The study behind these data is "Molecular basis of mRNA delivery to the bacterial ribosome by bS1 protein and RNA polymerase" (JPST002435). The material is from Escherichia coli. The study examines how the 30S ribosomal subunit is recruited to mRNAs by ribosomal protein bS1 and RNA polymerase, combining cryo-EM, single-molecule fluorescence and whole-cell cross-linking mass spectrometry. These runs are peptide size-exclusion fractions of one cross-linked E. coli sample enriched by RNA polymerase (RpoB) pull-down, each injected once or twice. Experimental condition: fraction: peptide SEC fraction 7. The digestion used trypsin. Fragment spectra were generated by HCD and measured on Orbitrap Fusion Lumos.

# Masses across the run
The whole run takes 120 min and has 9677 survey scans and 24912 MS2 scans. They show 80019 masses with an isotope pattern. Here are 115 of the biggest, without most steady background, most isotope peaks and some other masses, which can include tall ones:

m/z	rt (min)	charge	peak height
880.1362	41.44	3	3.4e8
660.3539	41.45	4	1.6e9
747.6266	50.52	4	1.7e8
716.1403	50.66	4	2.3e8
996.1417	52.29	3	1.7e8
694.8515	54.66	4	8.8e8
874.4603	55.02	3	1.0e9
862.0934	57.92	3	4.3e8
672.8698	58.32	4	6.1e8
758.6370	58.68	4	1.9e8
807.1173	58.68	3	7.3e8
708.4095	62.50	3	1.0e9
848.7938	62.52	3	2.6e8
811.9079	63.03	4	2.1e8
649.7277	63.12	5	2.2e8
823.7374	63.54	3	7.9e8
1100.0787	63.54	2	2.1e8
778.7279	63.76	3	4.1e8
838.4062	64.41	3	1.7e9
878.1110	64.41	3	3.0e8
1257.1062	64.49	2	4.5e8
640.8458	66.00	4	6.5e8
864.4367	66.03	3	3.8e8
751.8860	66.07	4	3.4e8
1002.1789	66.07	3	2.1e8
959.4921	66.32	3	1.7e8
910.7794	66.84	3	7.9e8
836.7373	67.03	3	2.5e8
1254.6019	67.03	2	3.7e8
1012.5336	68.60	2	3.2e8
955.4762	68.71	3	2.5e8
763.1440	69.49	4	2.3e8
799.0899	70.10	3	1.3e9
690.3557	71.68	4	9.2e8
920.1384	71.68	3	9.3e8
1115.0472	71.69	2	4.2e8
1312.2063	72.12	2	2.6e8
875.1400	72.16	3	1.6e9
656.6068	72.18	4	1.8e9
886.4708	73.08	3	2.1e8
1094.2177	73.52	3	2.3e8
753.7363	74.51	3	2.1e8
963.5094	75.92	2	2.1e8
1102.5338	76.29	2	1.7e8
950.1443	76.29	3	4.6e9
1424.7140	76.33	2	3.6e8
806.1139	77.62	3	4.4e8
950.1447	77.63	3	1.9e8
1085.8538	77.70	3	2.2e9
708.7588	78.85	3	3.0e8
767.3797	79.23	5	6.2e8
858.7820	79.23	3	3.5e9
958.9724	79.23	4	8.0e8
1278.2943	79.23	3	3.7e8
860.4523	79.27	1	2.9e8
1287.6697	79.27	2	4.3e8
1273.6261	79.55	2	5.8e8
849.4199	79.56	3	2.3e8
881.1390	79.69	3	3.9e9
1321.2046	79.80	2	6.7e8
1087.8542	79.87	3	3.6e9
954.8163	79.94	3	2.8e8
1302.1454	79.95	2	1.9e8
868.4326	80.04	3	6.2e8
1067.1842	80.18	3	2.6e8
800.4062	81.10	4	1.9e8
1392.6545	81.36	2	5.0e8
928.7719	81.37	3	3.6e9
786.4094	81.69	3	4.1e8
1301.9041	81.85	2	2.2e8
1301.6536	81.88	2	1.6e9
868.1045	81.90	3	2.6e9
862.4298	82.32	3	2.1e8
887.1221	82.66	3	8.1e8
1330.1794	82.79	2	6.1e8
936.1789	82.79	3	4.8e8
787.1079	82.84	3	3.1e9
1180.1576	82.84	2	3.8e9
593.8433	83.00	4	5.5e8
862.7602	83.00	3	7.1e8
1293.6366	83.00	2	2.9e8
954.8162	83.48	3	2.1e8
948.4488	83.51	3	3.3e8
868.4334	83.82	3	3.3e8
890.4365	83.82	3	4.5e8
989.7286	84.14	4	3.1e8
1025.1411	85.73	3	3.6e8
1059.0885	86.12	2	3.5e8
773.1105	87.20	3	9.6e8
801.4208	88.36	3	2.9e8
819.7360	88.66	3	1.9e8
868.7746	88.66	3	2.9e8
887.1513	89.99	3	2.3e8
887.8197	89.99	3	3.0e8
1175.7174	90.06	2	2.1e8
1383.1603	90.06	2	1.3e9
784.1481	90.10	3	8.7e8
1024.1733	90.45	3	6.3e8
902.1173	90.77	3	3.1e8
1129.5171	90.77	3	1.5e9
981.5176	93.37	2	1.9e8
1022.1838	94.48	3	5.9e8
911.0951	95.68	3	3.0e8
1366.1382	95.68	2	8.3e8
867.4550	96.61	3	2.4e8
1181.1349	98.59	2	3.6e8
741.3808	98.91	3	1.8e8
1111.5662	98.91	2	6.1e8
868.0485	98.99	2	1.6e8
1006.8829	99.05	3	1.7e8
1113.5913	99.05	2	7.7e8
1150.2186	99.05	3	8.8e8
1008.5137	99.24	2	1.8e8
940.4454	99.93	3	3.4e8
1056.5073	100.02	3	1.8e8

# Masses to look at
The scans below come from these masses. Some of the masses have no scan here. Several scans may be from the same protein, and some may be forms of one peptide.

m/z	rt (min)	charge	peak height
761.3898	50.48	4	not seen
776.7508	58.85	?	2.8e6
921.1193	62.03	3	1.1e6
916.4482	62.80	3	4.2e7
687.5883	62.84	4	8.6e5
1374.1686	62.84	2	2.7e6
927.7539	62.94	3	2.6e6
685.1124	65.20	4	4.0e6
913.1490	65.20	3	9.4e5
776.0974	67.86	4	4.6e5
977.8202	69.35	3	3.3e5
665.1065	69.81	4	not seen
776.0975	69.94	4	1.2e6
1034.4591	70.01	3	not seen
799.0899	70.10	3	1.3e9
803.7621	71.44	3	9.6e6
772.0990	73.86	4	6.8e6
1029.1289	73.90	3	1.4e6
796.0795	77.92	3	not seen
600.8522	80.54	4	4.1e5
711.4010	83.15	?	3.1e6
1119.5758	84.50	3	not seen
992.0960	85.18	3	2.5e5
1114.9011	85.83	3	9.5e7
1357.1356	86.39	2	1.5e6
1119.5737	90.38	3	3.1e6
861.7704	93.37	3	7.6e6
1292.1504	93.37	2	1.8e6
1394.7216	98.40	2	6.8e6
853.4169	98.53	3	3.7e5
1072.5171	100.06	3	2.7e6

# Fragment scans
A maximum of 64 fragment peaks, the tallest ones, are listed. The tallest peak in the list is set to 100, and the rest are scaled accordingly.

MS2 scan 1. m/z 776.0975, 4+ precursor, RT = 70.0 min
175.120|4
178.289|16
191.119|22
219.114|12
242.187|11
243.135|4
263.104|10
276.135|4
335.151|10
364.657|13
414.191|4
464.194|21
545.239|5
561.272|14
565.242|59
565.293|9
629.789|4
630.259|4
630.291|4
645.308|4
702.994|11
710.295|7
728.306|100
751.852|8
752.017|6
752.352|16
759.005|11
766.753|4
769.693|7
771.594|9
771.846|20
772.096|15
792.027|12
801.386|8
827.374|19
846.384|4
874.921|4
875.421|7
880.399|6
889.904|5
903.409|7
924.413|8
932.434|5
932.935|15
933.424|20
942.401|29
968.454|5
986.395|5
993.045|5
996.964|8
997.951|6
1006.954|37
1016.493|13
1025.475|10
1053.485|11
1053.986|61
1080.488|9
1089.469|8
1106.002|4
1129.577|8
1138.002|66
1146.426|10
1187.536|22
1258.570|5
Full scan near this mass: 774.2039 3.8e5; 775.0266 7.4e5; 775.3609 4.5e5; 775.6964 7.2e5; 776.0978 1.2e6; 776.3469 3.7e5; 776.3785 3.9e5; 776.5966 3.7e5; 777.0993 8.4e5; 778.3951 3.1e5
Peptide: KDAM[Oxidation]VPMGGLLC[Carbamidomethyl]MKDDSFFDVYTEC[Carbamidomethyl]R, confident, 98%
Ion assignments: y1 at 175.120 | internal-FD at 263.104 | y2 at 335.151 | y5^2 at 364.657 | y6^2 at 414.191 | y3 at 464.194 | y8^2 at 545.239 | b5 at 561.272 | y4 at 565.242 | b11^2 at 565.293 | b12^2 at 645.308 | y5-H2O at 710.295 | y5 at 728.306 | b20^3 at 759.005 | precursor-H2O^4 at 771.594 | precursor-NH3^4 at 771.846 | precursor-NH3^4+i at 772.096 | b21^3 at 792.027 | y6 at 827.374 | b8 at 846.384 | b16^2 at 889.904 | b9 at 903.409 | b17-H2O^2 at 924.413 | b17^2 at 933.424 | y7 at 942.401 | b18-H2O^2 at 997.951 | b18^2 at 1006.954 | b10 at 1016.493 | b19^2 at 1080.488 | y8 at 1089.469 | b11 at 1129.577 | b20^2 at 1138.002 | b21^2 at 1187.536

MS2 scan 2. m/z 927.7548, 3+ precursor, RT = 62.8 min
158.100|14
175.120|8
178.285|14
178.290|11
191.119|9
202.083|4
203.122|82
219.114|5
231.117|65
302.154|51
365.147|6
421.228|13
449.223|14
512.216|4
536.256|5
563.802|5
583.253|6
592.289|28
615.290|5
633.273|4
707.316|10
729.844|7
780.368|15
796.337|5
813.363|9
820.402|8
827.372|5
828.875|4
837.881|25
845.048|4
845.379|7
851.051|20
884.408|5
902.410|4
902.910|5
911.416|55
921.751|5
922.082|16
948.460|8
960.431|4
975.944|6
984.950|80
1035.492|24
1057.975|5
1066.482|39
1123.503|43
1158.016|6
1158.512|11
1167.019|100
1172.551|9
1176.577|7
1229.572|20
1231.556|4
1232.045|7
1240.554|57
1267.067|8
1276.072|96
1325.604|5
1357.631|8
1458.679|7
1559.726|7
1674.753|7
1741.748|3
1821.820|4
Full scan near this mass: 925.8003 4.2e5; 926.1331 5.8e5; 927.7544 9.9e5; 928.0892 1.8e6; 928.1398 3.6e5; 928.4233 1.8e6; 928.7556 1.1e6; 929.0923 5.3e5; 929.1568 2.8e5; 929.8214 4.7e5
Peptide: MVAFSNYFFDTTQGHSQIN[Deamidated]GC[Carbamidomethyl]TVR, confident, 99%
Ion assignments: y1 at 175.120 | internal-AF-CO at 191.119 | internal-SN at 202.083 | a2 at 203.122 | internal-AF at 219.114 | b2 at 231.117 | b3 at 302.154 | internal-SNY at 365.147 | a4 at 421.228 | b4 at 449.223 | internal-FSNY at 512.216 | b5 at 536.256 | y5 at 592.289 | y11^2 at 615.290 | b6-NH3 at 633.273 | y6 at 707.316 | y13^2 at 729.844 | y14^2 at 780.368 | b7-NH3 at 796.337 | b7 at 813.363 | y7 at 820.402 | y21^3 at 827.372 | y15-H2O^2 at 828.875 | y15^2 at 837.881 | y22^3 at 851.051 | y16-H2O^2 at 902.410 | y16-NH3^2 at 902.910 | y16^2 at 911.416 | precursor-H2O^3 at 921.751 | precursor-NH3^3 at 922.082 | y8 at 948.460 | b8 at 960.431 | y17-H2O^2 at 975.944 | y17^2 at 984.950 | y9 at 1035.492 | y18-NH3^2 at 1057.975 | y18^2 at 1066.482 | y19^2 at 1123.503 | y20-H2O^2 at 1158.016 | y20-NH3^2 at 1158.512 | y20^2 at 1167.019 | y10 at 1172.551 | y11 at 1229.572 | y21-H2O^2 at 1231.556 | y21-NH3^2 at 1232.045 | y21^2 at 1240.554 | y22-H2O^2 at 1267.067 | y22^2 at 1276.072 | y23^2 at 1325.604 | y12 at 1357.631 | y13 at 1458.679 | y14 at 1559.726 | y15 at 1674.753 | y16 at 1821.820

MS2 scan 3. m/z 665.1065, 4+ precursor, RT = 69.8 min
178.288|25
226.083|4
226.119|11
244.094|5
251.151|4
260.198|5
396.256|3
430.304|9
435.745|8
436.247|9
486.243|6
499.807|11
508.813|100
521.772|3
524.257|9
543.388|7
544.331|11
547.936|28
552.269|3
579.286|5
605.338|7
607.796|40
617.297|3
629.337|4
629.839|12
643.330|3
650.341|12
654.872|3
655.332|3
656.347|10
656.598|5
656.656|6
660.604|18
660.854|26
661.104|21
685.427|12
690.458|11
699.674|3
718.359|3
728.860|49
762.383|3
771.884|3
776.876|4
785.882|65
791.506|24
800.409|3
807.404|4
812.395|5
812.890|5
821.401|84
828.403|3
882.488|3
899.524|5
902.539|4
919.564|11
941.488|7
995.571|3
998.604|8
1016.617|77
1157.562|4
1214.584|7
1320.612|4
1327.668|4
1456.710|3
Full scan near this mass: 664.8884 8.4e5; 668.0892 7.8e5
Peptide: IHYREEITDGLENAPQTFIGLLK, confident, 99%
Ion assignments: internal-EN-H2O at 226.083 | internal-PQ at 226.119 | internal-EN at 244.094 | b2 at 251.151 | y2 at 260.198 | y7^2 at 396.256 | y4 at 430.304 | b12^3 at 486.243 | y9-H2O^2 at 499.807 | y9^2 at 508.813 | b8^2 at 521.772 | b13^3 at 524.257 | y5 at 543.388 | y10^2 at 544.331 | b14^3 at 547.936 | b9^2 at 579.286 | b10^2 at 607.796 | b11-H2O^2 at 655.332 | b17^3 at 656.656 | precursor-H2O^4 at 660.604 | precursor-NH3^4 at 660.854 | precursor-NH3^4+i at 661.104 | y6 at 690.458 | b12^2 at 728.860 | b20^3 at 762.383 | b13-H2O^2 at 776.876 | b13^2 at 785.882 | y7 at 791.506 | a6 at 800.409 | b14-H2O^2 at 812.395 | b14-NH3^2 at 812.890 | b14^2 at 821.401 | b6 at 828.403 | y8-NH3 at 902.539 | y8 at 919.564 | b7 at 941.488 | y9-H2O at 998.604 | y9 at 1016.617 | b9 at 1157.562 | b10 at 1214.584 | b11 at 1327.668 | b12 at 1456.710

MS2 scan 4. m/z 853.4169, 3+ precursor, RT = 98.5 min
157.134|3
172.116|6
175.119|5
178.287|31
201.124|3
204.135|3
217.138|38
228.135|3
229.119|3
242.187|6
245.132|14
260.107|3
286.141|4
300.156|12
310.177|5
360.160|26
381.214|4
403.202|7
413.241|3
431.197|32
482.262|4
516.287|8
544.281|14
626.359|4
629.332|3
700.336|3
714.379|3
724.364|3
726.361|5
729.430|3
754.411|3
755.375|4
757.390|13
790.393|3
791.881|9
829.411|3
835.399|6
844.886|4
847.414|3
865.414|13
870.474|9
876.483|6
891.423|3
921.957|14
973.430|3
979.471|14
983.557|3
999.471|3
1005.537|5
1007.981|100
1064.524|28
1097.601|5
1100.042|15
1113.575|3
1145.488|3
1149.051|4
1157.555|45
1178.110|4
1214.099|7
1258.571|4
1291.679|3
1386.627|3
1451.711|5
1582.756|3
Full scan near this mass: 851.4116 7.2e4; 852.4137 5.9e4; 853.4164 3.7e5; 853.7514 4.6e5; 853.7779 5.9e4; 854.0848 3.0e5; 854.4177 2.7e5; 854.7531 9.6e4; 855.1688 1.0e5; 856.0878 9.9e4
Peptide: MLDAIGDLFMC[Carbamidomethyl]GHNIIGAFTAYK, confident, 99%
Ion assignments: internal-LD-CO at 201.124 | a2 at 217.138 | internal-NI at 228.135 | internal-LD at 229.119 | b2 at 245.132 | internal-IGD at 286.141 | internal-LDA at 300.156 | y2 at 310.177 | b3 at 360.160 | y3 at 381.214 | a4 at 403.202 | internal-LDAI at 413.241 | b4 at 431.197 | y4 at 482.262 | a5 at 516.287 | b5 at 544.281 | y5 at 629.332 | y13^2 at 726.361 | y7 at 757.390 | y14^2 at 791.881 | b8 at 829.411 | b15^2 at 844.886 | precursor-H2O^3 at 847.414 | y15^2 at 865.414 | y8 at 870.474 | y16^2 at 921.957 | y17^2 at 979.471 | y9 at 983.557 | y18-NH3^2 at 999.471 | y18^2 at 1007.981 | y19^2 at 1064.524 | y10 at 1097.601 | y20^2 at 1100.042 | y21-NH3^2 at 1149.051 | y21^2 at 1157.555 | y22^2 at 1214.099 | y12 at 1291.679 | y13 at 1451.711 | y14 at 1582.756

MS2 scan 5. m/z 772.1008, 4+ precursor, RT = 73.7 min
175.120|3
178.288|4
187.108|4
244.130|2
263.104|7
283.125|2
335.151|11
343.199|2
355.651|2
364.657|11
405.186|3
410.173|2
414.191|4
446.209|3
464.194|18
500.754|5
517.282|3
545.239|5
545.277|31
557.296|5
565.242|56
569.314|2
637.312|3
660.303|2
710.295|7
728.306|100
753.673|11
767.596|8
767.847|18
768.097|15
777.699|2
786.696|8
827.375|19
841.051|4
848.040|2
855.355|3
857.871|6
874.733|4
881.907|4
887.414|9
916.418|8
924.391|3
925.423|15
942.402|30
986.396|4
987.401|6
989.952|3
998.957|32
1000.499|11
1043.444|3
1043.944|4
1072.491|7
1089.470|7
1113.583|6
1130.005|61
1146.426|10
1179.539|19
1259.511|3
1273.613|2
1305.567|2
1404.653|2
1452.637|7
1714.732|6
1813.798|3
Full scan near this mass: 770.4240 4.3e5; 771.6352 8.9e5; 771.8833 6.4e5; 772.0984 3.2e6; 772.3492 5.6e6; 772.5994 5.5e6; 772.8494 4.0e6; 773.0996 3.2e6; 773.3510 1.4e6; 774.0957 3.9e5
Compared with scan 1, the neutral mass is about 15.99 Da lighter. Shared peaks include that scan's y4, y5, y5^2, y6, y6^2, y7, y8 and y8^2. Moved by the same mass, divided by the ion's charge: that scan's b5 to 545.277, b9 to 887.414, b10 to 1000.499, b11 to 1113.583, b11^2 to 557.296.
Peptide: KDAMVPMGGLLC[Carbamidomethyl]MKDDSFFDVYTEC[Carbamidomethyl]R, confident, 99%
Ion assignments: y1 at 175.120 | b2 at 244.130 | internal-FD at 263.104 | y4^2 at 283.125 | y2 at 335.151 | y5-H2O^2 at 355.651 | y5^2 at 364.657 | y6-H2O^2 at 405.186 | internal-FFD at 410.173 | y6^2 at 414.191 | b4 at 446.209 | y3 at 464.194 | b10^2 at 500.754 | a5 at 517.282 | y8^2 at 545.239 | b5 at 545.277 | b11^2 at 557.296 | y4 at 565.242 | internal-PMGGLL at 569.314 | b12^2 at 637.312 | y5-H2O at 710.295 | y5 at 728.306 | b20^3 at 753.673 | precursor-H2O^4 at 767.596 | precursor-NH3^4 at 767.847 | precursor-NH3^4+i at 768.097 | b21^3 at 786.696 | y6 at 827.375 | b22^3 at 841.051 | b23^3 at 874.733 | b16^2 at 881.907 | b9 at 887.414 | b17-H2O^2 at 916.418 | b17^2 at 925.423 | y7 at 942.402 | b18-H2O^2 at 989.952 | b18^2 at 998.957 | b10 at 1000.499 | y16^2 at 1043.444 | y16^2+i at 1043.944 | b19^2 at 1072.491 | y8 at 1089.470 | b11 at 1113.583 | b20^2 at 1130.005 | b21^2 at 1179.539 | b12 at 1273.613 | y10-H2O at 1305.567 | b13 at 1404.653

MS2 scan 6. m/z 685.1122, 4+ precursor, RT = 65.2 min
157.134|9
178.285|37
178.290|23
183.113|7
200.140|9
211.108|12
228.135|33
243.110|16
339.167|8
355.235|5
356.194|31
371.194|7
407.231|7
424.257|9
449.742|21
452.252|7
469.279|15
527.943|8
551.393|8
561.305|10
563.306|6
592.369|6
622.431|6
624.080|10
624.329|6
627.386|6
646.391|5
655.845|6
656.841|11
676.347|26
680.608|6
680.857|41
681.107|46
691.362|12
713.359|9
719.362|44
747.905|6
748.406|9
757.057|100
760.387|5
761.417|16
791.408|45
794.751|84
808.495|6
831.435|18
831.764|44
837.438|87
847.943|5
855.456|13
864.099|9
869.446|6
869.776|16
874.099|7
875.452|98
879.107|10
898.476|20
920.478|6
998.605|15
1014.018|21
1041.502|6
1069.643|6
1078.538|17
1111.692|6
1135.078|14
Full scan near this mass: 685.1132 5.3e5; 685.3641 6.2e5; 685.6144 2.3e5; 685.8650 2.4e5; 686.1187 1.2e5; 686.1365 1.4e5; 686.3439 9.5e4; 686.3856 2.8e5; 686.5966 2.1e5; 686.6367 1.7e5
Peptide: INQLLESTEKPLMDNIHDTLSGLR, confident, 99%
Ion assignments: a2 at 200.140 | b2-NH3 at 211.108 | b2 at 228.135 | internal-NQ at 243.110 | b3-NH3 at 339.167 | internal-QLL at 355.235 | b3 at 356.194 | y8^2 at 449.742 | b4-NH3 at 452.252 | b4 at 469.279 | y14^3 at 527.943 | y10^2 at 563.306 | y6 at 646.391 | y23^4 at 656.841 | y18^3 at 676.347 | precursor-H2O^4 at 680.608 | precursor-NH3^4 at 680.857 | precursor-NH3^4+i at 681.107 | y19^3 at 719.362 | y20^3 at 757.057 | y7 at 761.417 | y14^2 at 791.408 | y21^3 at 794.751 | y22^3 at 837.438 | y15^2 at 855.456 | y23^3 at 875.452 | y8 at 898.476 | b16^2 at 920.478 | y18^2 at 1014.018 | y19^2 at 1078.538 | y20^2 at 1135.078

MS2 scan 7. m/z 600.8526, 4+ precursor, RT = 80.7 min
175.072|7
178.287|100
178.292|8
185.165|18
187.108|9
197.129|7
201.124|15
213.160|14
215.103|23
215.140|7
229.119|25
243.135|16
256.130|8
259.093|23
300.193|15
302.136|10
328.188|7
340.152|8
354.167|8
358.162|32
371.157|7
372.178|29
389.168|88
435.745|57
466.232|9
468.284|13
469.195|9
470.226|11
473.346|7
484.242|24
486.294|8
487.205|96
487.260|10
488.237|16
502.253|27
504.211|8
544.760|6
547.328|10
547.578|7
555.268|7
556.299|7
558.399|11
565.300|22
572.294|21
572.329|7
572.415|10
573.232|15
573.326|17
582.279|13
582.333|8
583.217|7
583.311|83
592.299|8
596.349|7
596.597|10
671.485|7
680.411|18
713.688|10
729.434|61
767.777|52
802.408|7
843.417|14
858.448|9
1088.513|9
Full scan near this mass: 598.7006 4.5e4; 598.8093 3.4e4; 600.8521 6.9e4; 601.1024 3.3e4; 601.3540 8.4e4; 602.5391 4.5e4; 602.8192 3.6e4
Peptide: unidentified

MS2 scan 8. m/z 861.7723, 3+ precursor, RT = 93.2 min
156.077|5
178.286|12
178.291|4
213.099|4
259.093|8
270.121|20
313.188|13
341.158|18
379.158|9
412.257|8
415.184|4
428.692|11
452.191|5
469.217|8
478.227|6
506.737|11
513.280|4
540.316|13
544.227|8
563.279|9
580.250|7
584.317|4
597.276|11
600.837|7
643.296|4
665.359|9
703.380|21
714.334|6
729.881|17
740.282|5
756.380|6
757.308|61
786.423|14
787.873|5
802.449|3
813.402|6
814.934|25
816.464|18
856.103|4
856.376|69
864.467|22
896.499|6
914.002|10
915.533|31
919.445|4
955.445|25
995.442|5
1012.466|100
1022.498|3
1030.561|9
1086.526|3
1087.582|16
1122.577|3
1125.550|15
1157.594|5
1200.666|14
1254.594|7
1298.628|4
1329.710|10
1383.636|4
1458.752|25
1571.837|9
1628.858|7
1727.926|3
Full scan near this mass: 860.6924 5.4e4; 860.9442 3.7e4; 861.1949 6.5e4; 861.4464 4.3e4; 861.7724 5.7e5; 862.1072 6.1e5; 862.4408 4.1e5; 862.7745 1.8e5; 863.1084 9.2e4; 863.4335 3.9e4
Peptide: IAQVQYLVDGLEEIGVVC[Carbamidomethyl]QQAGGH, confident, 99%
Ion assignments: y1 at 156.077 | y2 at 213.099 | internal-EE at 259.093 | y3 at 270.121 | b3 at 313.188 | y4 at 341.158 | y7^2 at 379.158 | b4 at 412.257 | internal-DGLE at 415.184 | y8^2 at 428.692 | y5-NH3 at 452.191 | y5 at 469.217 | y9^2 at 478.227 | y10^2 at 506.737 | b5 at 540.316 | y11^2 at 563.279 | y6-NH3 at 580.250 | y6 at 597.276 | b6 at 703.380 | y7-NH3 at 740.282 | y7 at 757.308 | b7 at 816.464 | precursor-NH3^3 at 856.103 | y8 at 856.376 | b8 at 915.533 | y9 at 955.445 | y10-NH3 at 995.442 | y10 at 1012.466 | y19^2 at 1022.498 | b9 at 1030.561 | y20^2 at 1086.526 | b10 at 1087.582 | y11 at 1125.550 | b11 at 1200.666 | y12 at 1254.594 | b12 at 1329.710 | y13 at 1383.636 | b13 at 1458.752 | b14 at 1571.837 | b15 at 1628.858 | b16 at 1727.926

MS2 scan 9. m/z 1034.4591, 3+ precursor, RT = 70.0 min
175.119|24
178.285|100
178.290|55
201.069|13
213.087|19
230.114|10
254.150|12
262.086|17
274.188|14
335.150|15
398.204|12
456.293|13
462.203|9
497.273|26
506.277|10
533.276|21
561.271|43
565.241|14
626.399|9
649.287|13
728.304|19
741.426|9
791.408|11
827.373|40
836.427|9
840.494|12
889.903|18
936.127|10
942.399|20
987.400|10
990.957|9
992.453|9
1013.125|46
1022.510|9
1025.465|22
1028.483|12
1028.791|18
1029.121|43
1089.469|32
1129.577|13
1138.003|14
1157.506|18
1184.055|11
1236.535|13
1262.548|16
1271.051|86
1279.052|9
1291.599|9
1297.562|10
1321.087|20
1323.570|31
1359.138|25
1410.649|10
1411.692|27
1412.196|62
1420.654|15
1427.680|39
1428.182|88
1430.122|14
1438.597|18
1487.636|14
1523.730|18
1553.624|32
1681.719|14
The same neutral mass as scan 1, in a different charge state and at about the same time. The peaks in common include scan 1's b20^2, y1, y2, y4, y5, y6, y7 and y8.
Peptide: KDAM[Oxidation]VPMGGLLC[Carbamidomethyl]MKDDSFFDVYTEC[Carbamidomethyl]R, confident, 99%
Ion assignments: y1 at 175.119 | y2 at 335.150 | b4-CH4SO at 398.204 | b4 at 462.203 | b5-CH4SO at 497.273 | a5 at 533.276 | b5 at 561.271 | y4 at 565.241 | y5 at 728.304 | y6 at 827.373 | b16^2 at 889.903 | y7 at 942.399 | precursor-CH4SO^3 at 1013.125 | precursor-NH3^3 at 1028.791 | precursor-NH3^3+i at 1029.121 | y8 at 1089.469 | b11 at 1129.577 | b20^2 at 1138.003 | y9 at 1236.535 | y21-NH3^2 at 1262.548 | y21^2 at 1271.051 | y10 at 1323.570 | b13 at 1420.654 | y11 at 1438.597 | y12 at 1553.624 | y13 at 1681.719

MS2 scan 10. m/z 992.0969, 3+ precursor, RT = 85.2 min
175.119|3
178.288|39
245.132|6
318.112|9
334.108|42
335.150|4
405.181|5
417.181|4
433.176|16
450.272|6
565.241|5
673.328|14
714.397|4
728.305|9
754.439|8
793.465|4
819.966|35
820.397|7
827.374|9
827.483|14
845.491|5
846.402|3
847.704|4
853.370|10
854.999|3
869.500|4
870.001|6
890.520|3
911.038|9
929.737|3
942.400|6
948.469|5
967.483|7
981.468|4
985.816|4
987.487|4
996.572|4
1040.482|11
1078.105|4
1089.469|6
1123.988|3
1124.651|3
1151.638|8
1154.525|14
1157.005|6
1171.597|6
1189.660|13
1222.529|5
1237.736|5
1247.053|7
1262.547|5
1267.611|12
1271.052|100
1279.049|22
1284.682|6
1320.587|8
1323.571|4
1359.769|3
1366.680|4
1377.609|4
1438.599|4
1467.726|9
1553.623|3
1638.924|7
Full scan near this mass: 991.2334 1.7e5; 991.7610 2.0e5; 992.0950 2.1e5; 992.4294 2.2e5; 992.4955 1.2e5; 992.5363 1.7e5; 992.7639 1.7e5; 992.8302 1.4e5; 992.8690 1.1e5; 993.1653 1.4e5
Peptide: DAM[Oxidation]VPMGGLLC[Carbamidomethyl]MKDDSFFDVYTEC[Carbamidomethyl]R with an M+1 precursor, confident, 99%
Ion assignments: y1 at 175.119 | b3 at 334.108 | y2 at 335.150 | y6-H2O^2 at 405.181 | b4 at 433.176 | y4 at 565.241 | y5 at 728.305 | y6 at 827.374 | y23^3 at 929.737 | y7 at 942.400 | y8 at 1089.469 | y19^2 at 1157.005 | y20^2 at 1222.529 | y21-NH3^2 at 1262.547 | y21^2 at 1271.052 | y22^2 at 1320.587 | y10 at 1323.571 | y11 at 1438.599 | y12 at 1553.623

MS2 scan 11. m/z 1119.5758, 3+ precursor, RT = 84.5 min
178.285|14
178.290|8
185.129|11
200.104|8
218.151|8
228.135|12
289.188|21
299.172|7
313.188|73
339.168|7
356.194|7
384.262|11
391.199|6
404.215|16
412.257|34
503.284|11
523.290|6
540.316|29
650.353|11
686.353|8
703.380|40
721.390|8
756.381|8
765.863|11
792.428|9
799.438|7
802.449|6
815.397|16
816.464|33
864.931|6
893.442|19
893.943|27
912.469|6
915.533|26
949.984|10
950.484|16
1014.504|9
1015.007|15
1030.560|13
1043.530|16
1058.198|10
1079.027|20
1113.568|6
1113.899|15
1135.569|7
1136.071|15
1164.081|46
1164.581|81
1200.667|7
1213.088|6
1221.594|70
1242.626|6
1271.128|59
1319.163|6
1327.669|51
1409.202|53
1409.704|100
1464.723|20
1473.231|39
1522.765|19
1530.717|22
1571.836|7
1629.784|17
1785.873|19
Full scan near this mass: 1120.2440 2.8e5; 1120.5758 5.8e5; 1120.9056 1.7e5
Peptide: none found

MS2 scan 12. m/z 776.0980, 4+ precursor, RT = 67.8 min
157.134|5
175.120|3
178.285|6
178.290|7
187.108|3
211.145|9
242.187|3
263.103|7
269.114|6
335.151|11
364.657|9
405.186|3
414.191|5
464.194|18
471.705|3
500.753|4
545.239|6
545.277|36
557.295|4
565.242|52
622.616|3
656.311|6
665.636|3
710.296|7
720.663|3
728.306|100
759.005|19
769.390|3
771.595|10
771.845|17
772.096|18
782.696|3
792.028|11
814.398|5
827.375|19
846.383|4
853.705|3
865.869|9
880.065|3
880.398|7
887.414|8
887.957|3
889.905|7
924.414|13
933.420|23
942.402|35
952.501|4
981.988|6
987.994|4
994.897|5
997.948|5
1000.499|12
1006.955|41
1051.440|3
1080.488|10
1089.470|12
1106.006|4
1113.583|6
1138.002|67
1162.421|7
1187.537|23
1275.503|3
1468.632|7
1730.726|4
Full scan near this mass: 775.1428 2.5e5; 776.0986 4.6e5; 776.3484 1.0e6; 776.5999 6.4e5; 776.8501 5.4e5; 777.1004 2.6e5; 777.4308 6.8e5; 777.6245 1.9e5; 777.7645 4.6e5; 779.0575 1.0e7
Same precursor as scan 1, but 2 min earlier. A modification may sit on another residue here, which would move the fragments between the two sites. The peaks in common include that scan's y4, y5, y5^2, y6, y6^2, y7, y8 and y8^2.
Peptide: KDAMVPMGGLLC[Carbamidomethyl]M[Oxidation]KDDSFFDVYTEC[Carbamidomethyl]R, confident, 99%
Ion assignments: y1 at 175.120 | internal-FD at 263.103 | y2 at 335.151 | y5^2 at 364.657 | y6-H2O^2 at 405.186 | y6^2 at 414.191 | y3 at 464.194 | y7^2 at 471.705 | b10^2 at 500.753 | y8^2 at 545.239 | b5 at 545.277 | b11^2 at 557.295 | y4 at 565.242 | b17^3 at 622.616 | y5-H2O at 710.296 | b19^3 at 720.663 | y5 at 728.306 | b20^3 at 759.005 | precursor-H2O^4 at 771.595 | precursor-NH3^4 at 771.845 | precursor-NH3^4+i at 772.096 | b21^3 at 792.028 | y6 at 827.375 | b22^3 at 846.383 | b23^3 at 880.065 | b23^3+i at 880.398 | b9 at 887.414 | b16^2 at 889.905 | b17-H2O^2 at 924.414 | b17^2 at 933.420 | y7 at 942.402 | y15^2 at 994.897 | b18-H2O^2 at 997.948 | b10 at 1000.499 | b18^2 at 1006.955 | y16^2 at 1051.440 | b19^2 at 1080.488 | y8 at 1089.470 | b11 at 1113.583 | b20^2 at 1138.002 | b21^2 at 1187.537

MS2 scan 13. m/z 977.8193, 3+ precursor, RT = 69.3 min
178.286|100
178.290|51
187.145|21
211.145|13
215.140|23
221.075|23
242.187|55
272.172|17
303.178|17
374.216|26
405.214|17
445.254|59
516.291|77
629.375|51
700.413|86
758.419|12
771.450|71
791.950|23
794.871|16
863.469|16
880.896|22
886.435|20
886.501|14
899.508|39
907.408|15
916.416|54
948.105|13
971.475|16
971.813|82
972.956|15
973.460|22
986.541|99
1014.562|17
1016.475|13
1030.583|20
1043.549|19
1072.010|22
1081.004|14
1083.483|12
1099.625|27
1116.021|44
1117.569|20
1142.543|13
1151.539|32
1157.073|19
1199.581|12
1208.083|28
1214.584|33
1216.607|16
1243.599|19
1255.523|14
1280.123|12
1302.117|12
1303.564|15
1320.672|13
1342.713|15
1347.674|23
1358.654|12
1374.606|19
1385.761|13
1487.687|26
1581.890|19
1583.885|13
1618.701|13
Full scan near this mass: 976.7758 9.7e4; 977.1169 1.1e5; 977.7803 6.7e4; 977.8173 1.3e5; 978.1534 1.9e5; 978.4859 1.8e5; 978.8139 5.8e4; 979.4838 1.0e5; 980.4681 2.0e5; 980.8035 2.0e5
Peptide: QYLVDGLEEIGVVC[Carbamidomethyl]QQAGGHAAFVDAGK, tentative, 55%
Ion assignments: b3 at 405.214 | y18^2 at 886.435 | precursor-H2O^3 at 971.813 | y21^2 at 1072.010 | y23^2 at 1157.073 | y24^2 at 1214.584 | y26^2 at 1320.672

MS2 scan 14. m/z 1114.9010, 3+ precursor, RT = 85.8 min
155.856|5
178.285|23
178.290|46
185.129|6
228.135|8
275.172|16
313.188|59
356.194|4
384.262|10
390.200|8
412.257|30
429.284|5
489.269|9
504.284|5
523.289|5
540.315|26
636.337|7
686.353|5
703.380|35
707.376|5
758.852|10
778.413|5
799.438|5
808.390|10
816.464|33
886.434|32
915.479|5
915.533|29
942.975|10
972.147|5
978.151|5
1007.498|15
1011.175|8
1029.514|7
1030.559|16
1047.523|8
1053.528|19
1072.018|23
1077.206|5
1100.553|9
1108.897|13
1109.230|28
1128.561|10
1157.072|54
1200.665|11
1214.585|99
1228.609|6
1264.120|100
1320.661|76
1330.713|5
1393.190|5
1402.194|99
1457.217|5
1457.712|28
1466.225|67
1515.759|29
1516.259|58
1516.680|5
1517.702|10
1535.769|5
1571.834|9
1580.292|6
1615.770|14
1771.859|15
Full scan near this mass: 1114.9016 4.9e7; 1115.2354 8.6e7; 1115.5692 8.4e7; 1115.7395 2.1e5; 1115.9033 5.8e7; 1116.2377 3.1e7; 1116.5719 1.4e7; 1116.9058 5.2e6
Compared with scan 8, this peptide measures about 759.39 Da heavier. Shared peaks include scan 8's b4, b5, b6, b7, b8, b9, b11 and b14. Shifted by that mass, divided by the ion's charge: scan 8's y1 to 915.479 (y9 here), y3 to 1029.514 (y11 here), y4 to 1100.553 (y12 here), y5 to 1228.609 (y13 here), y7^2 to 758.852 (y15^2 here).
Peptide: IAQVQYLVDGLEEIGVVC[Carbamidomethyl]QQAGGHAAFVDAGK, confident, 99%
Ion assignments: b2 at 185.129 | internal-QV at 228.135 | y3 at 275.172 | b3 at 313.188 | internal-QVQ at 356.194 | a4 at 384.262 | y4 at 390.200 | b4 at 412.257 | y5 at 489.269 | internal-VQYL at 504.284 | b5-NH3 at 523.289 | b5 at 540.315 | y6 at 636.337 | b6-NH3 at 686.353 | b6 at 703.380 | y7 at 707.376 | y15^2 at 758.852 | y8 at 778.413 | b7-NH3 at 799.438 | y16^2 at 808.390 | b7 at 816.464 | y18^2 at 886.434 | y9 at 915.479 | b8 at 915.533 | y19^2 at 942.975 | y20^2 at 1007.498 | y11 at 1029.514 | b9 at 1030.559 | y30^3 at 1053.528 | y21^2 at 1072.018 | y31^3 at 1077.206 | y12 at 1100.553 | precursor-H2O^3 at 1108.897 | precursor-NH3^3 at 1109.230 | y22^2 at 1128.561 | y23^2 at 1157.072 | b11 at 1200.665 | y24^2 at 1214.585 | y13 at 1228.609 | y25^2 at 1264.120 | y26^2 at 1320.661 | y27-H2O^2 at 1393.190 | y27^2 at 1402.194 | y28-H2O^2 at 1457.217 | y28-NH3^2 at 1457.712 | y28^2 at 1466.225 | y29^2 at 1515.759 | y29^2+i at 1516.259 | b14 at 1571.834 | y16 at 1615.770 | y18 at 1771.859

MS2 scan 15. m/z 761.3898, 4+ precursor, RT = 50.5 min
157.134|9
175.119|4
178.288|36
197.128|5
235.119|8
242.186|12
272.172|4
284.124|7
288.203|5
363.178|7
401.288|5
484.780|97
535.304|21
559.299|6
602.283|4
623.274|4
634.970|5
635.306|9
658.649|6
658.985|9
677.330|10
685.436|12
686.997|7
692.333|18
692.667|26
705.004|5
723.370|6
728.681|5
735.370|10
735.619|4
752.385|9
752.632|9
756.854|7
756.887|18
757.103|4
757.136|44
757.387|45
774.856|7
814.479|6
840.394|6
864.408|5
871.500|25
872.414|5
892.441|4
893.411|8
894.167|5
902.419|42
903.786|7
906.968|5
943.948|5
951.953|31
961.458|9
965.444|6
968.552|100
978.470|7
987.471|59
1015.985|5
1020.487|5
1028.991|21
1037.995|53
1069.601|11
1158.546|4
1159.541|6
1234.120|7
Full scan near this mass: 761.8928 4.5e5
Peptide: PHGAPVPENFRLEEDDVATPGEGQVLLR, confident, 99%
Ion assignments: y1 at 175.119 | internal-PV at 197.128 | b2 at 235.119 | internal-PGE at 284.124 | y2 at 288.203 | b4 at 363.178 | y3 at 401.288 | y9^2 at 484.780 | y10^2 at 535.304 | b6 at 559.299 | b17^3 at 634.970 | b17^3+i at 635.306 | b18^3 at 658.649 | b18^3+i at 658.985 | y6 at 685.436 | b19^3 at 692.333 | b19^3+i at 692.667 | precursor-H2O^4 at 756.887 | precursor-NH3^4 at 757.136 | precursor-NH3^4+i at 757.387 | y7 at 814.479 | y8 at 871.500 | b16-H2O^2 at 893.411 | b16^2 at 902.419 | b17^2 at 951.953 | y9 at 968.552 | b18-H2O^2 at 978.470 | b18^2 at 987.471 | b19-H2O^2 at 1028.991 | b19^2 at 1037.995 | y10 at 1069.601 | y22-NH3^2 at 1234.120

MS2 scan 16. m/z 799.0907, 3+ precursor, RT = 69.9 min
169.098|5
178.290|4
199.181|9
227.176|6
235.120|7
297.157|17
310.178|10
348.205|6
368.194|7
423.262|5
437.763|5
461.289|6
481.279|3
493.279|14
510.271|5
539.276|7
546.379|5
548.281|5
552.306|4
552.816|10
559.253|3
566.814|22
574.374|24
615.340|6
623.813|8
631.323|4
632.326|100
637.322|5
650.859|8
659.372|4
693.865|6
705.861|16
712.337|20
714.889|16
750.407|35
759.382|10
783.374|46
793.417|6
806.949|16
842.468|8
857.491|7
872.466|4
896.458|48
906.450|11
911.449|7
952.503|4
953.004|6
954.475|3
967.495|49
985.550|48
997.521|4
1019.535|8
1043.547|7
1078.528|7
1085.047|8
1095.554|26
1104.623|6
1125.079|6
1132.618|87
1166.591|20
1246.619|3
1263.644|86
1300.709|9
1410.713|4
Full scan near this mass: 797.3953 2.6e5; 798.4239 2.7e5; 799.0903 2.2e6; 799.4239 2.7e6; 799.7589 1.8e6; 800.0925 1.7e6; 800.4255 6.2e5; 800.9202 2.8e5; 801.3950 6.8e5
Peptide: LLPHIPADQFPAQALAC[Carbamidomethyl]ELYK, confident, 99%
Ion assignments: internal-PA at 169.098 | a2 at 199.181 | b2 at 227.176 | internal-PH at 235.120 | internal-PAQ at 297.157 | y2 at 310.178 | internal-LPH at 348.205 | internal-PAQA at 368.194 | y3 at 423.262 | b4 at 461.289 | internal-PAQAL at 481.279 | b9^2 at 493.279 | y9-H2O^2 at 539.276 | a5 at 546.379 | y9^2 at 548.281 | y4 at 552.306 | internal-PADQF at 559.253 | b10^2 at 566.814 | b5 at 574.374 | b11^2 at 615.340 | y11-NH3^2 at 623.813 | internal-PHIPAD at 631.323 | y11^2 at 632.326 | b12^2 at 650.859 | y12^2 at 705.861 | y5 at 712.337 | b13^2 at 714.889 | b14^2 at 750.407 | y6 at 783.374 | precursor-NH3^3 at 793.417 | b15^2 at 806.949 | b16^2 at 842.468 | b8 at 857.491 | y7 at 896.458 | y16^2 at 911.449 | y8 at 967.495 | b9 at 985.550 | b19^2 at 1043.547 | y9-NH3 at 1078.528 | y19^2 at 1085.047 | y9 at 1095.554 | a10 at 1104.623 | b20^2 at 1125.079 | b10 at 1132.618 | y10 at 1166.591 | y11-NH3 at 1246.619 | y11 at 1263.644 | b12 at 1300.709 | y12 at 1410.713

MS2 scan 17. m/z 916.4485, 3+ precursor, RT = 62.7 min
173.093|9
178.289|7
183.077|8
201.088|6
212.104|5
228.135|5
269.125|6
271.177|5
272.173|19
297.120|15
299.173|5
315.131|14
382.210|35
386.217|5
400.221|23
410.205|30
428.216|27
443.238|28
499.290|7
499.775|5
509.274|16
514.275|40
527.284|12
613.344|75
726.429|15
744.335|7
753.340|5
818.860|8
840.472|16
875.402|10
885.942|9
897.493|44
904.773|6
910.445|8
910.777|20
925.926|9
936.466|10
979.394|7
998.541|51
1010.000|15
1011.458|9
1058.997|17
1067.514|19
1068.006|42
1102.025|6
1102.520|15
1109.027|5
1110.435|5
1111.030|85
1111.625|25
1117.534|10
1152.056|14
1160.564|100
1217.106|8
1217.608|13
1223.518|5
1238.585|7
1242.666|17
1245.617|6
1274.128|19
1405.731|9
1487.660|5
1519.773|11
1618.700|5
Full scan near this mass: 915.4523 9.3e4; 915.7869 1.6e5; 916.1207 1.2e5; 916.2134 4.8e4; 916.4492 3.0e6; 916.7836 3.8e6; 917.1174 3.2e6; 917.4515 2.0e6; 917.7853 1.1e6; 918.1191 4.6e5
Peptide: EAGGIVSDFTGGHNYMLTGNIVAGNPR, confident, 99%
Ion assignments: a2 at 173.093 | b2-H2O at 183.077 | b2 at 201.088 | internal-NP at 212.104 | internal-NI at 228.135 | internal-GNP at 269.125 | y2 at 272.173 | b4-H2O at 297.120 | internal-AGGI at 299.173 | b4 at 315.131 | y3 at 386.217 | a5 at 400.221 | b5-H2O at 410.205 | b5 at 428.216 | y4 at 443.238 | a6 at 499.290 | y10^2 at 499.775 | b6-H2O at 509.274 | y5 at 514.275 | b6 at 527.284 | y6 at 613.344 | y7 at 726.429 | b15-H2O^2 at 744.335 | b15^2 at 753.340 | b16^2 at 818.860 | y8 at 840.472 | b17^2 at 875.402 | y17^2 at 885.942 | y9 at 897.493 | precursor-H2O^3 at 910.445 | precursor-NH3^3 at 910.777 | b18^2 at 925.926 | y18^2 at 936.466 | y10 at 998.541 | y19^2 at 1010.000 | b20^2 at 1011.458 | b21-H2O^2 at 1058.997 | y20^2 at 1067.514 | b21^2 at 1068.006 | y21-H2O^2 at 1102.025 | y21-NH3^2 at 1102.520 | b22-NH3^2 at 1109.027 | y21^2 at 1111.030 | y11 at 1111.625 | b22^2 at 1117.534 | y22-NH3^2 at 1152.056 | y22^2 at 1160.564 | y23^2 at 1217.106 | y23^2+i at 1217.608 | b25^2 at 1238.585 | y12 at 1242.666 | y24^2 at 1245.617 | y25^2 at 1274.128 | y13 at 1405.731 | b15-H2O at 1487.660 | y14 at 1519.773 | b16-H2O at 1618.700

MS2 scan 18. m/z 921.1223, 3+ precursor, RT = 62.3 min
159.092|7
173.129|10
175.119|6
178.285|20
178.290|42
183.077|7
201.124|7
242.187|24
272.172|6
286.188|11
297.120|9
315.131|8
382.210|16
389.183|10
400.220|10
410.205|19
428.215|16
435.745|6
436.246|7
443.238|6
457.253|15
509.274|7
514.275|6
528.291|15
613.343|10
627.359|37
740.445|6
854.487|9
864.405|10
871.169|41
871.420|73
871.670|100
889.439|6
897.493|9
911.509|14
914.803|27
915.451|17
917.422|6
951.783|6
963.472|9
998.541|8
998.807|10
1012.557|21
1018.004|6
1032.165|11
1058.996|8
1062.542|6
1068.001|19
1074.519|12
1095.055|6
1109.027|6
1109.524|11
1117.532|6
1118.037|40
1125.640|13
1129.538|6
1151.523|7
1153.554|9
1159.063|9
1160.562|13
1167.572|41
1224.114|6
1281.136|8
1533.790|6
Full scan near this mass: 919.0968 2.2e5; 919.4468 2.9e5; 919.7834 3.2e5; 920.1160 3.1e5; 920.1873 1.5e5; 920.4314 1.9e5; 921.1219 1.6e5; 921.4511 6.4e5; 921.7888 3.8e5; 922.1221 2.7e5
Relative to scan 17, this peptide measures about 14.02 Da heavier. The peaks in common include scan 17's b4, b5, b21^2 and b22^2. Moved by the same mass: that scan's y2 to 286.188, y4 to 457.253, y5 to 528.291, y6 to 627.359, y7 to 740.445.
Peptide: EAGGIVSDFTGGHNYMLTGNIVAGNPR[Methyl], tentative, 60%
Ion assignments: b2-H2O at 183.077 | y2 at 286.188 | b4-H2O at 297.120 | b4 at 315.131 | a5 at 400.220 | b5-H2O at 410.205 | b5 at 428.215 | y4 at 457.253 | b6-H2O at 509.274 | y5 at 528.291 | y6 at 627.359 | y7 at 740.445 | y8 at 854.487 | y9 at 911.509 | precursor-NH3^3 at 915.451 | y10 at 1012.557 | b21-H2O^2 at 1058.996 | b21^2 at 1068.001 | y20^2 at 1074.519 | b22-NH3^2 at 1109.027 | y21-NH3^2 at 1109.524 | b22^2 at 1117.532 | y21^2 at 1118.037 | y11 at 1125.640 | y22-NH3^2 at 1159.063 | y22^2 at 1167.572 | y23^2 at 1224.114 | y25^2 at 1281.136 | y14 at 1533.790

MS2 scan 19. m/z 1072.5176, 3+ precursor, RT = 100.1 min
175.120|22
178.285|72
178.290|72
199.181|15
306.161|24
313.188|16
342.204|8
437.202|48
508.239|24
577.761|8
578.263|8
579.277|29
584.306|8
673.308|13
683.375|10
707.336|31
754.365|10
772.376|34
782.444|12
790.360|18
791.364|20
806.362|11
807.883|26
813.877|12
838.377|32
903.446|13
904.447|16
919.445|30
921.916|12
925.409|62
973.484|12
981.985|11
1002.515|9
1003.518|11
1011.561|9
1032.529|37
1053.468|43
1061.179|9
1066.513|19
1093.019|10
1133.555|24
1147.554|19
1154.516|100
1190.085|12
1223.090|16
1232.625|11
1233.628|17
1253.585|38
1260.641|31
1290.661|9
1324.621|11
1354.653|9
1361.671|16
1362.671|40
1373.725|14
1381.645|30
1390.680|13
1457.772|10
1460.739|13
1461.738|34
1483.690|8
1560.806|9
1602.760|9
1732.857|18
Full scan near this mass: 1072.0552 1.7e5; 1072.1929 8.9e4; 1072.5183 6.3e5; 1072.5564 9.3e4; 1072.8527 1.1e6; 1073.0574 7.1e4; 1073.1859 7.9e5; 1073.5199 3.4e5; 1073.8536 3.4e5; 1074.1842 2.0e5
Peptide: LLDSEDVFIDLLTDSGTGAVTQSMQAAMMR, confident, 99%
Ion assignments: y1 at 175.120 | a2 at 199.181 | y2 at 306.161 | b3 at 342.204 | y3 at 437.202 | y4 at 508.239 | y10^2 at 577.761 | y10^2+i at 578.263 | y5 at 579.277 | b6 at 673.308 | y6 at 707.336 | b7-H2O at 754.365 | b7 at 772.376 | y16^2 at 813.877 | y7 at 838.377 | b8 at 919.445 | y18^2 at 921.916 | y8 at 925.409 | b9 at 1032.529 | y9 at 1053.468 | precursor-H2O^3 at 1066.513 | b10 at 1147.554 | y10 at 1154.516 | y11 at 1253.585 | b11 at 1260.641 | y12 at 1324.621 | b12 at 1373.725 | y13 at 1381.645

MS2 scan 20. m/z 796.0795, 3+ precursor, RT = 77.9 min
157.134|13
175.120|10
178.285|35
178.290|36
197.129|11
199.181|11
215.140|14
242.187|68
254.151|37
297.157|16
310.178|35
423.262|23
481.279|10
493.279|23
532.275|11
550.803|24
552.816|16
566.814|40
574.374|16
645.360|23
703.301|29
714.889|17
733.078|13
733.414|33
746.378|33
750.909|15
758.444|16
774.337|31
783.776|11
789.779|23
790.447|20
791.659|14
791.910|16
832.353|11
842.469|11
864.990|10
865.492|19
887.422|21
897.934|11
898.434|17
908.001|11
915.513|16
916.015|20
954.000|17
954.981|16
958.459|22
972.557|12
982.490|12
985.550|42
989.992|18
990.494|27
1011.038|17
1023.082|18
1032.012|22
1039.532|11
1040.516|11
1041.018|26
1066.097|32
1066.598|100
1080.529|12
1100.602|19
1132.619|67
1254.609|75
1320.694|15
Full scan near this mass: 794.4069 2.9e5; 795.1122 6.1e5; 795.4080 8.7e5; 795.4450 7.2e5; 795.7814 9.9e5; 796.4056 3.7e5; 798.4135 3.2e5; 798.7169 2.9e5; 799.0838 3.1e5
Against scan 16, this peptide measures about 9.03 Da lighter. Shared peaks include scan 16's b9, b9^2, b10, b10^2, b13^2, b16^2, y2 and y3. Moved by the same mass: that scan's y5 to 703.301, y6 to 774.337, y7 to 887.422, y8 to 958.459, y11 to 1254.609.
Peptide: LLPHIPADQFPAQALAC[Trioxidation]ELYK, fairly confident, 90%
Ion assignments: a2 at 199.181 | internal-PAQ at 297.157 | y2 at 310.178 | y3 at 423.262 | internal-PAQAL at 481.279 | b9^2 at 493.279 | b10^2 at 566.814 | b5 at 574.374 | y5 at 703.301 | b13^2 at 714.889 | y6 at 774.337 | b16^2 at 842.469 | y7 at 887.422 | y16-H2O^2 at 897.934 | y16-H2O^2+i at 898.434 | y8 at 958.459 | b18^2 at 982.490 | b9 at 985.550 | y18^2 at 1032.012 | y19^2 at 1080.529 | b10 at 1132.619 | y11 at 1254.609

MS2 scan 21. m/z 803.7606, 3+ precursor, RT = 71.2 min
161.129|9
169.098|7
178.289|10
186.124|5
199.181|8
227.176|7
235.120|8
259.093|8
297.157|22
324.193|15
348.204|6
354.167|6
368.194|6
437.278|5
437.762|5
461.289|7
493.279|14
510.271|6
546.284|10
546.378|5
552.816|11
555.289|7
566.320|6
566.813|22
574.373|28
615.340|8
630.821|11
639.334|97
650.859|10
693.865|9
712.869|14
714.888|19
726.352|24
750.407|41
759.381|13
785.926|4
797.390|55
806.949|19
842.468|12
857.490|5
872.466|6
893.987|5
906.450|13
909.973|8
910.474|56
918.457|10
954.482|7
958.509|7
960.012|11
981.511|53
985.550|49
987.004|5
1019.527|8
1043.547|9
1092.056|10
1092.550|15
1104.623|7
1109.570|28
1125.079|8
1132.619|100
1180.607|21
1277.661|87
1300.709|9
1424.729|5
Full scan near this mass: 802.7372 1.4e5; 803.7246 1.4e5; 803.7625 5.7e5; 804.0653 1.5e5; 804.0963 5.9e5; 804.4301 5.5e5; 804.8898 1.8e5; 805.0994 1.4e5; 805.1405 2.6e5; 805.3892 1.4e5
Peptide: unidentified

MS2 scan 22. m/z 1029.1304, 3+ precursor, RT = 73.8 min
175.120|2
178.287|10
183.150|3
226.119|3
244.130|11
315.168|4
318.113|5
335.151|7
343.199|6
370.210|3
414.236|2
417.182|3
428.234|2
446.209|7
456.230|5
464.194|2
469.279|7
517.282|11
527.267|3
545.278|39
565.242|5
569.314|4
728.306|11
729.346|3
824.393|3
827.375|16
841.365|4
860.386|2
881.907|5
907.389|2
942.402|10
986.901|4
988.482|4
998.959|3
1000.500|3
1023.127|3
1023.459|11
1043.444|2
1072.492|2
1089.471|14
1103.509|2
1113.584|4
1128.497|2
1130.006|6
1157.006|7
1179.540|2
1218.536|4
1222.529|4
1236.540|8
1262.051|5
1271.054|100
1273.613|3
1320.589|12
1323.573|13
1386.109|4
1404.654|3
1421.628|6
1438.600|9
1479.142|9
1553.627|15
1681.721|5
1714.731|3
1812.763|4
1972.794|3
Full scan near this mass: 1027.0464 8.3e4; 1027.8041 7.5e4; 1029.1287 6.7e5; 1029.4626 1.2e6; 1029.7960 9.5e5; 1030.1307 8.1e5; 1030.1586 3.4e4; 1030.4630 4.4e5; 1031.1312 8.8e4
Same neutral mass as scan 5, in a different charge state and at about the same time. Recurring here: that scan's y2, y3, y4, y5, y6, y7, y8 and y16^2.
Peptide: KDAMVPMGGLLC[Carbamidomethyl]MKDDSFFDVYTEC[Carbamidomethyl]R, confident, 99%
Ion assignments: y1 at 175.120 | b2-H2O at 226.119 | b2 at 244.130 | b3 at 315.168 | internal-DAM at 318.113 | y2 at 335.151 | internal-DAMV at 417.182 | b4 at 446.209 | internal-PMGGL at 456.230 | y3 at 464.194 | a5 at 517.282 | b5-H2O at 527.267 | b5 at 545.278 | y4 at 565.242 | internal-PMGGLL at 569.314 | y5 at 728.306 | b15^2 at 824.393 | y6 at 827.375 | y13^2 at 841.365 | b16^2 at 881.907 | y7 at 942.402 | y15^2 at 986.901 | b18^2 at 998.959 | b10 at 1000.500 | precursor-H2O^3 at 1023.127 | precursor-NH3^3 at 1023.459 | y16^2 at 1043.444 | b19^2 at 1072.492 | y8 at 1089.471 | b11 at 1113.584 | y18^2 at 1128.497 | b20^2 at 1130.006 | y19^2 at 1157.006 | b21^2 at 1179.540 | y9-H2O at 1218.536 | y20^2 at 1222.529 | y9 at 1236.540 | y21-H2O^2 at 1262.051 | y21^2 at 1271.054 | b12 at 1273.613 | y22^2 at 1320.589 | y10 at 1323.573 | y23^2 at 1386.109 | b13 at 1404.654 | y24^2 at 1421.628 | y11 at 1438.600 | y25^2 at 1479.142 | y12 at 1553.627 | y13 at 1681.721 | y14 at 1812.763 | y15 at 1972.794

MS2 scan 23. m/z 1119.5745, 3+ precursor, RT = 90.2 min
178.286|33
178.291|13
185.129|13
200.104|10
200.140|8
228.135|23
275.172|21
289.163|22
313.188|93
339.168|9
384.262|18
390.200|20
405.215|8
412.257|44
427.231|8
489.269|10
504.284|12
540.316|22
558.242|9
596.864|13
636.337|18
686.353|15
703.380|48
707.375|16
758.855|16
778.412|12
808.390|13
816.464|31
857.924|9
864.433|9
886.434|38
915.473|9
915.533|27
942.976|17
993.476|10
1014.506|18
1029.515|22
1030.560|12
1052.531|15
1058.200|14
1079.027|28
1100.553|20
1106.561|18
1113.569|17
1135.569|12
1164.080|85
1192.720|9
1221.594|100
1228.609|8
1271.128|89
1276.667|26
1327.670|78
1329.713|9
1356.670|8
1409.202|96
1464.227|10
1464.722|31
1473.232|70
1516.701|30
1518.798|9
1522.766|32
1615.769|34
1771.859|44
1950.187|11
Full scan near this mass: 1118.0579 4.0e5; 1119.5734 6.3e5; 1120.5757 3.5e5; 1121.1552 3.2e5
Relative to scan 14, this peptide measures about 14.02 Da heavier. Shared peaks include that scan's y12, y13, y15^2, y16, y16^2, y18, y18^2 and y19^2. Shifted by that mass, divided by the ion's charge: that scan's y20^2 to 1014.506, y21^2 to 1079.027, y22^2 to 1135.569, y23^2 to 1164.080, y24^2 to 1221.594.
Peptide: IAQVQYLVDGLEE[Methyl]IGVVC[Carbamidomethyl]QQAGGHAAFVDAGK, fairly confident, 85%
Ion assignments: b2 at 185.129 | internal-AQ at 200.104 | internal-QV-CO at 200.140 | internal-QV at 228.135 | y3 at 275.172 | b3 at 313.188 | a4 at 384.262 | y4 at 390.200 | internal-QYL at 405.215 | b4 at 412.257 | internal-AQVQ at 427.231 | y5 at 489.269 | internal-VQYL at 504.284 | b5 at 540.316 | y6 at 636.337 | b6-NH3 at 686.353 | b6 at 703.380 | y7 at 707.375 | y15^2 at 758.855 | y8 at 778.412 | y16^2 at 808.390 | b7 at 816.464 | y17^2 at 857.924 | y18^2 at 886.434 | y9 at 915.473 | b8 at 915.533 | y19^2 at 942.976 | y20^2 at 1014.506 | y11 at 1029.515 | b9 at 1030.560 | y30^3 at 1058.200 | y21^2 at 1079.027 | y12 at 1100.553 | precursor-H2O^3 at 1113.569 | y22^2 at 1135.569 | y23^2 at 1164.080 | y24^2 at 1221.594 | y13 at 1228.609 | y25^2 at 1271.128 | y26^2 at 1327.670 | b12 at 1329.713 | y14 at 1356.670 | y27^2 at 1409.202 | y28-H2O^2 at 1464.227 | y28-NH3^2 at 1464.722 | y28^2 at 1473.232 | y15 at 1516.701 | y29^2 at 1522.766 | y16 at 1615.769 | y18 at 1771.859

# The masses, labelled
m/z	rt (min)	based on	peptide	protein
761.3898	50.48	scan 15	PHGAPVPENFRLEEDDVATPGEGQVLLR	curA
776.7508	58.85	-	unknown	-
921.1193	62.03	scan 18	EAGGIVSDFTGGHNYMLTGNIVAGNPR[Methyl] (uncertain)	suhB, if the peptide is right
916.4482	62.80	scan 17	EAGGIVSDFTGGHNYMLTGNIVAGNPR	suhB
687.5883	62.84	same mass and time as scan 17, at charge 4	EAGGIVSDFTGGHNYMLTGNIVAGNPR	suhB
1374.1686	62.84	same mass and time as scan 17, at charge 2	EAGGIVSDFTGGHNYMLTGNIVAGNPR	suhB
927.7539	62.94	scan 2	MVAFSNYFFDTTQGHSQIN[Deamidated]GC[Carbamidomethyl]TVR	tnaA
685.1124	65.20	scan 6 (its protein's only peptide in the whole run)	INQLLESTEKPLMDNIHDTLSGLR	yfbM (rests on one peptide)
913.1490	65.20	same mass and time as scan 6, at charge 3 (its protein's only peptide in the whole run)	INQLLESTEKPLMDNIHDTLSGLR	yfbM (rests on one peptide)
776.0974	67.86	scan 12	KDAMVPMGGLLC[Carbamidomethyl]M[Oxidation]KDDSFFDVYTEC[Carbamidomethyl]R	tnaA
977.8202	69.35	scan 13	QYLVDGLEEIGVVC[Carbamidomethyl]QQAGGHAAFVDAGK (uncertain)	tnaA, if the peptide is right
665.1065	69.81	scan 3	IHYREEITDGLENAPQTFIGLLK	curA
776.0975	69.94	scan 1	KDAM[Oxidation]VPMGGLLC[Carbamidomethyl]MKDDSFFDVYTEC[Carbamidomethyl]R	tnaA
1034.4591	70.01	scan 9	KDAM[Oxidation]VPMGGLLC[Carbamidomethyl]MKDDSFFDVYTEC[Carbamidomethyl]R	tnaA
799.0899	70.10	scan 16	LLPHIPADQFPAQALAC[Carbamidomethyl]ELYK	tnaA
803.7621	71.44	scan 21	unknown	-
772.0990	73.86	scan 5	KDAMVPMGGLLC[Carbamidomethyl]MKDDSFFDVYTEC[Carbamidomethyl]R	tnaA
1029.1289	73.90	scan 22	KDAMVPMGGLLC[Carbamidomethyl]MKDDSFFDVYTEC[Carbamidomethyl]R	tnaA
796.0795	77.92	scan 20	LLPHIPADQFPAQALAC[Trioxidation]ELYK	tnaA
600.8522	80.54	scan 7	unknown	-
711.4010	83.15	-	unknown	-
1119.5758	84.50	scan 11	unknown	-
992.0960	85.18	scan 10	DAM[Oxidation]VPMGGLLC[Carbamidomethyl]MKDDSFFDVYTEC[Carbamidomethyl]R with an M+1 precursor	tnaA
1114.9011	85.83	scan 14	IAQVQYLVDGLEEIGVVC[Carbamidomethyl]QQAGGHAAFVDAGK	tnaA
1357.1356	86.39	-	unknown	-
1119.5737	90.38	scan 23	IAQVQYLVDGLEE[Methyl]IGVVC[Carbamidomethyl]QQAGGHAAFVDAGK	tnaA
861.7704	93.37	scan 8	IAQVQYLVDGLEEIGVVC[Carbamidomethyl]QQAGGH	tnaA
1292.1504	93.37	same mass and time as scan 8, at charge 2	IAQVQYLVDGLEEIGVVC[Carbamidomethyl]QQAGGH	tnaA
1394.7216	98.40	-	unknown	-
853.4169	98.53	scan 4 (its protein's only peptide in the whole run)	MLDAIGDLFMC[Carbamidomethyl]GHNIIGAFTAYK	lpxC (rests on one peptide)
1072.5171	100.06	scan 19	LLDSEDVFIDLLTDSGTGAVTQSMQAAMMR	tnaA

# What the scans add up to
- Scans 1, 2, 5, 8, 9, 10, 12, 14, 16, 19, 20, 22 and 23: 7 peptides of Tryptophanase (tnaA, Q8XB34). These scans cover residues 40-69, 128-151, 270-295 and 335-387 of its 471 residues. Scan 13 may belong here too.
- Scans 3 and 15: 2 peptides of NADPH-dependent curcumin reductase (curA, P76113). These scans cover residues 17-44 and 308-330 of its 345 residues.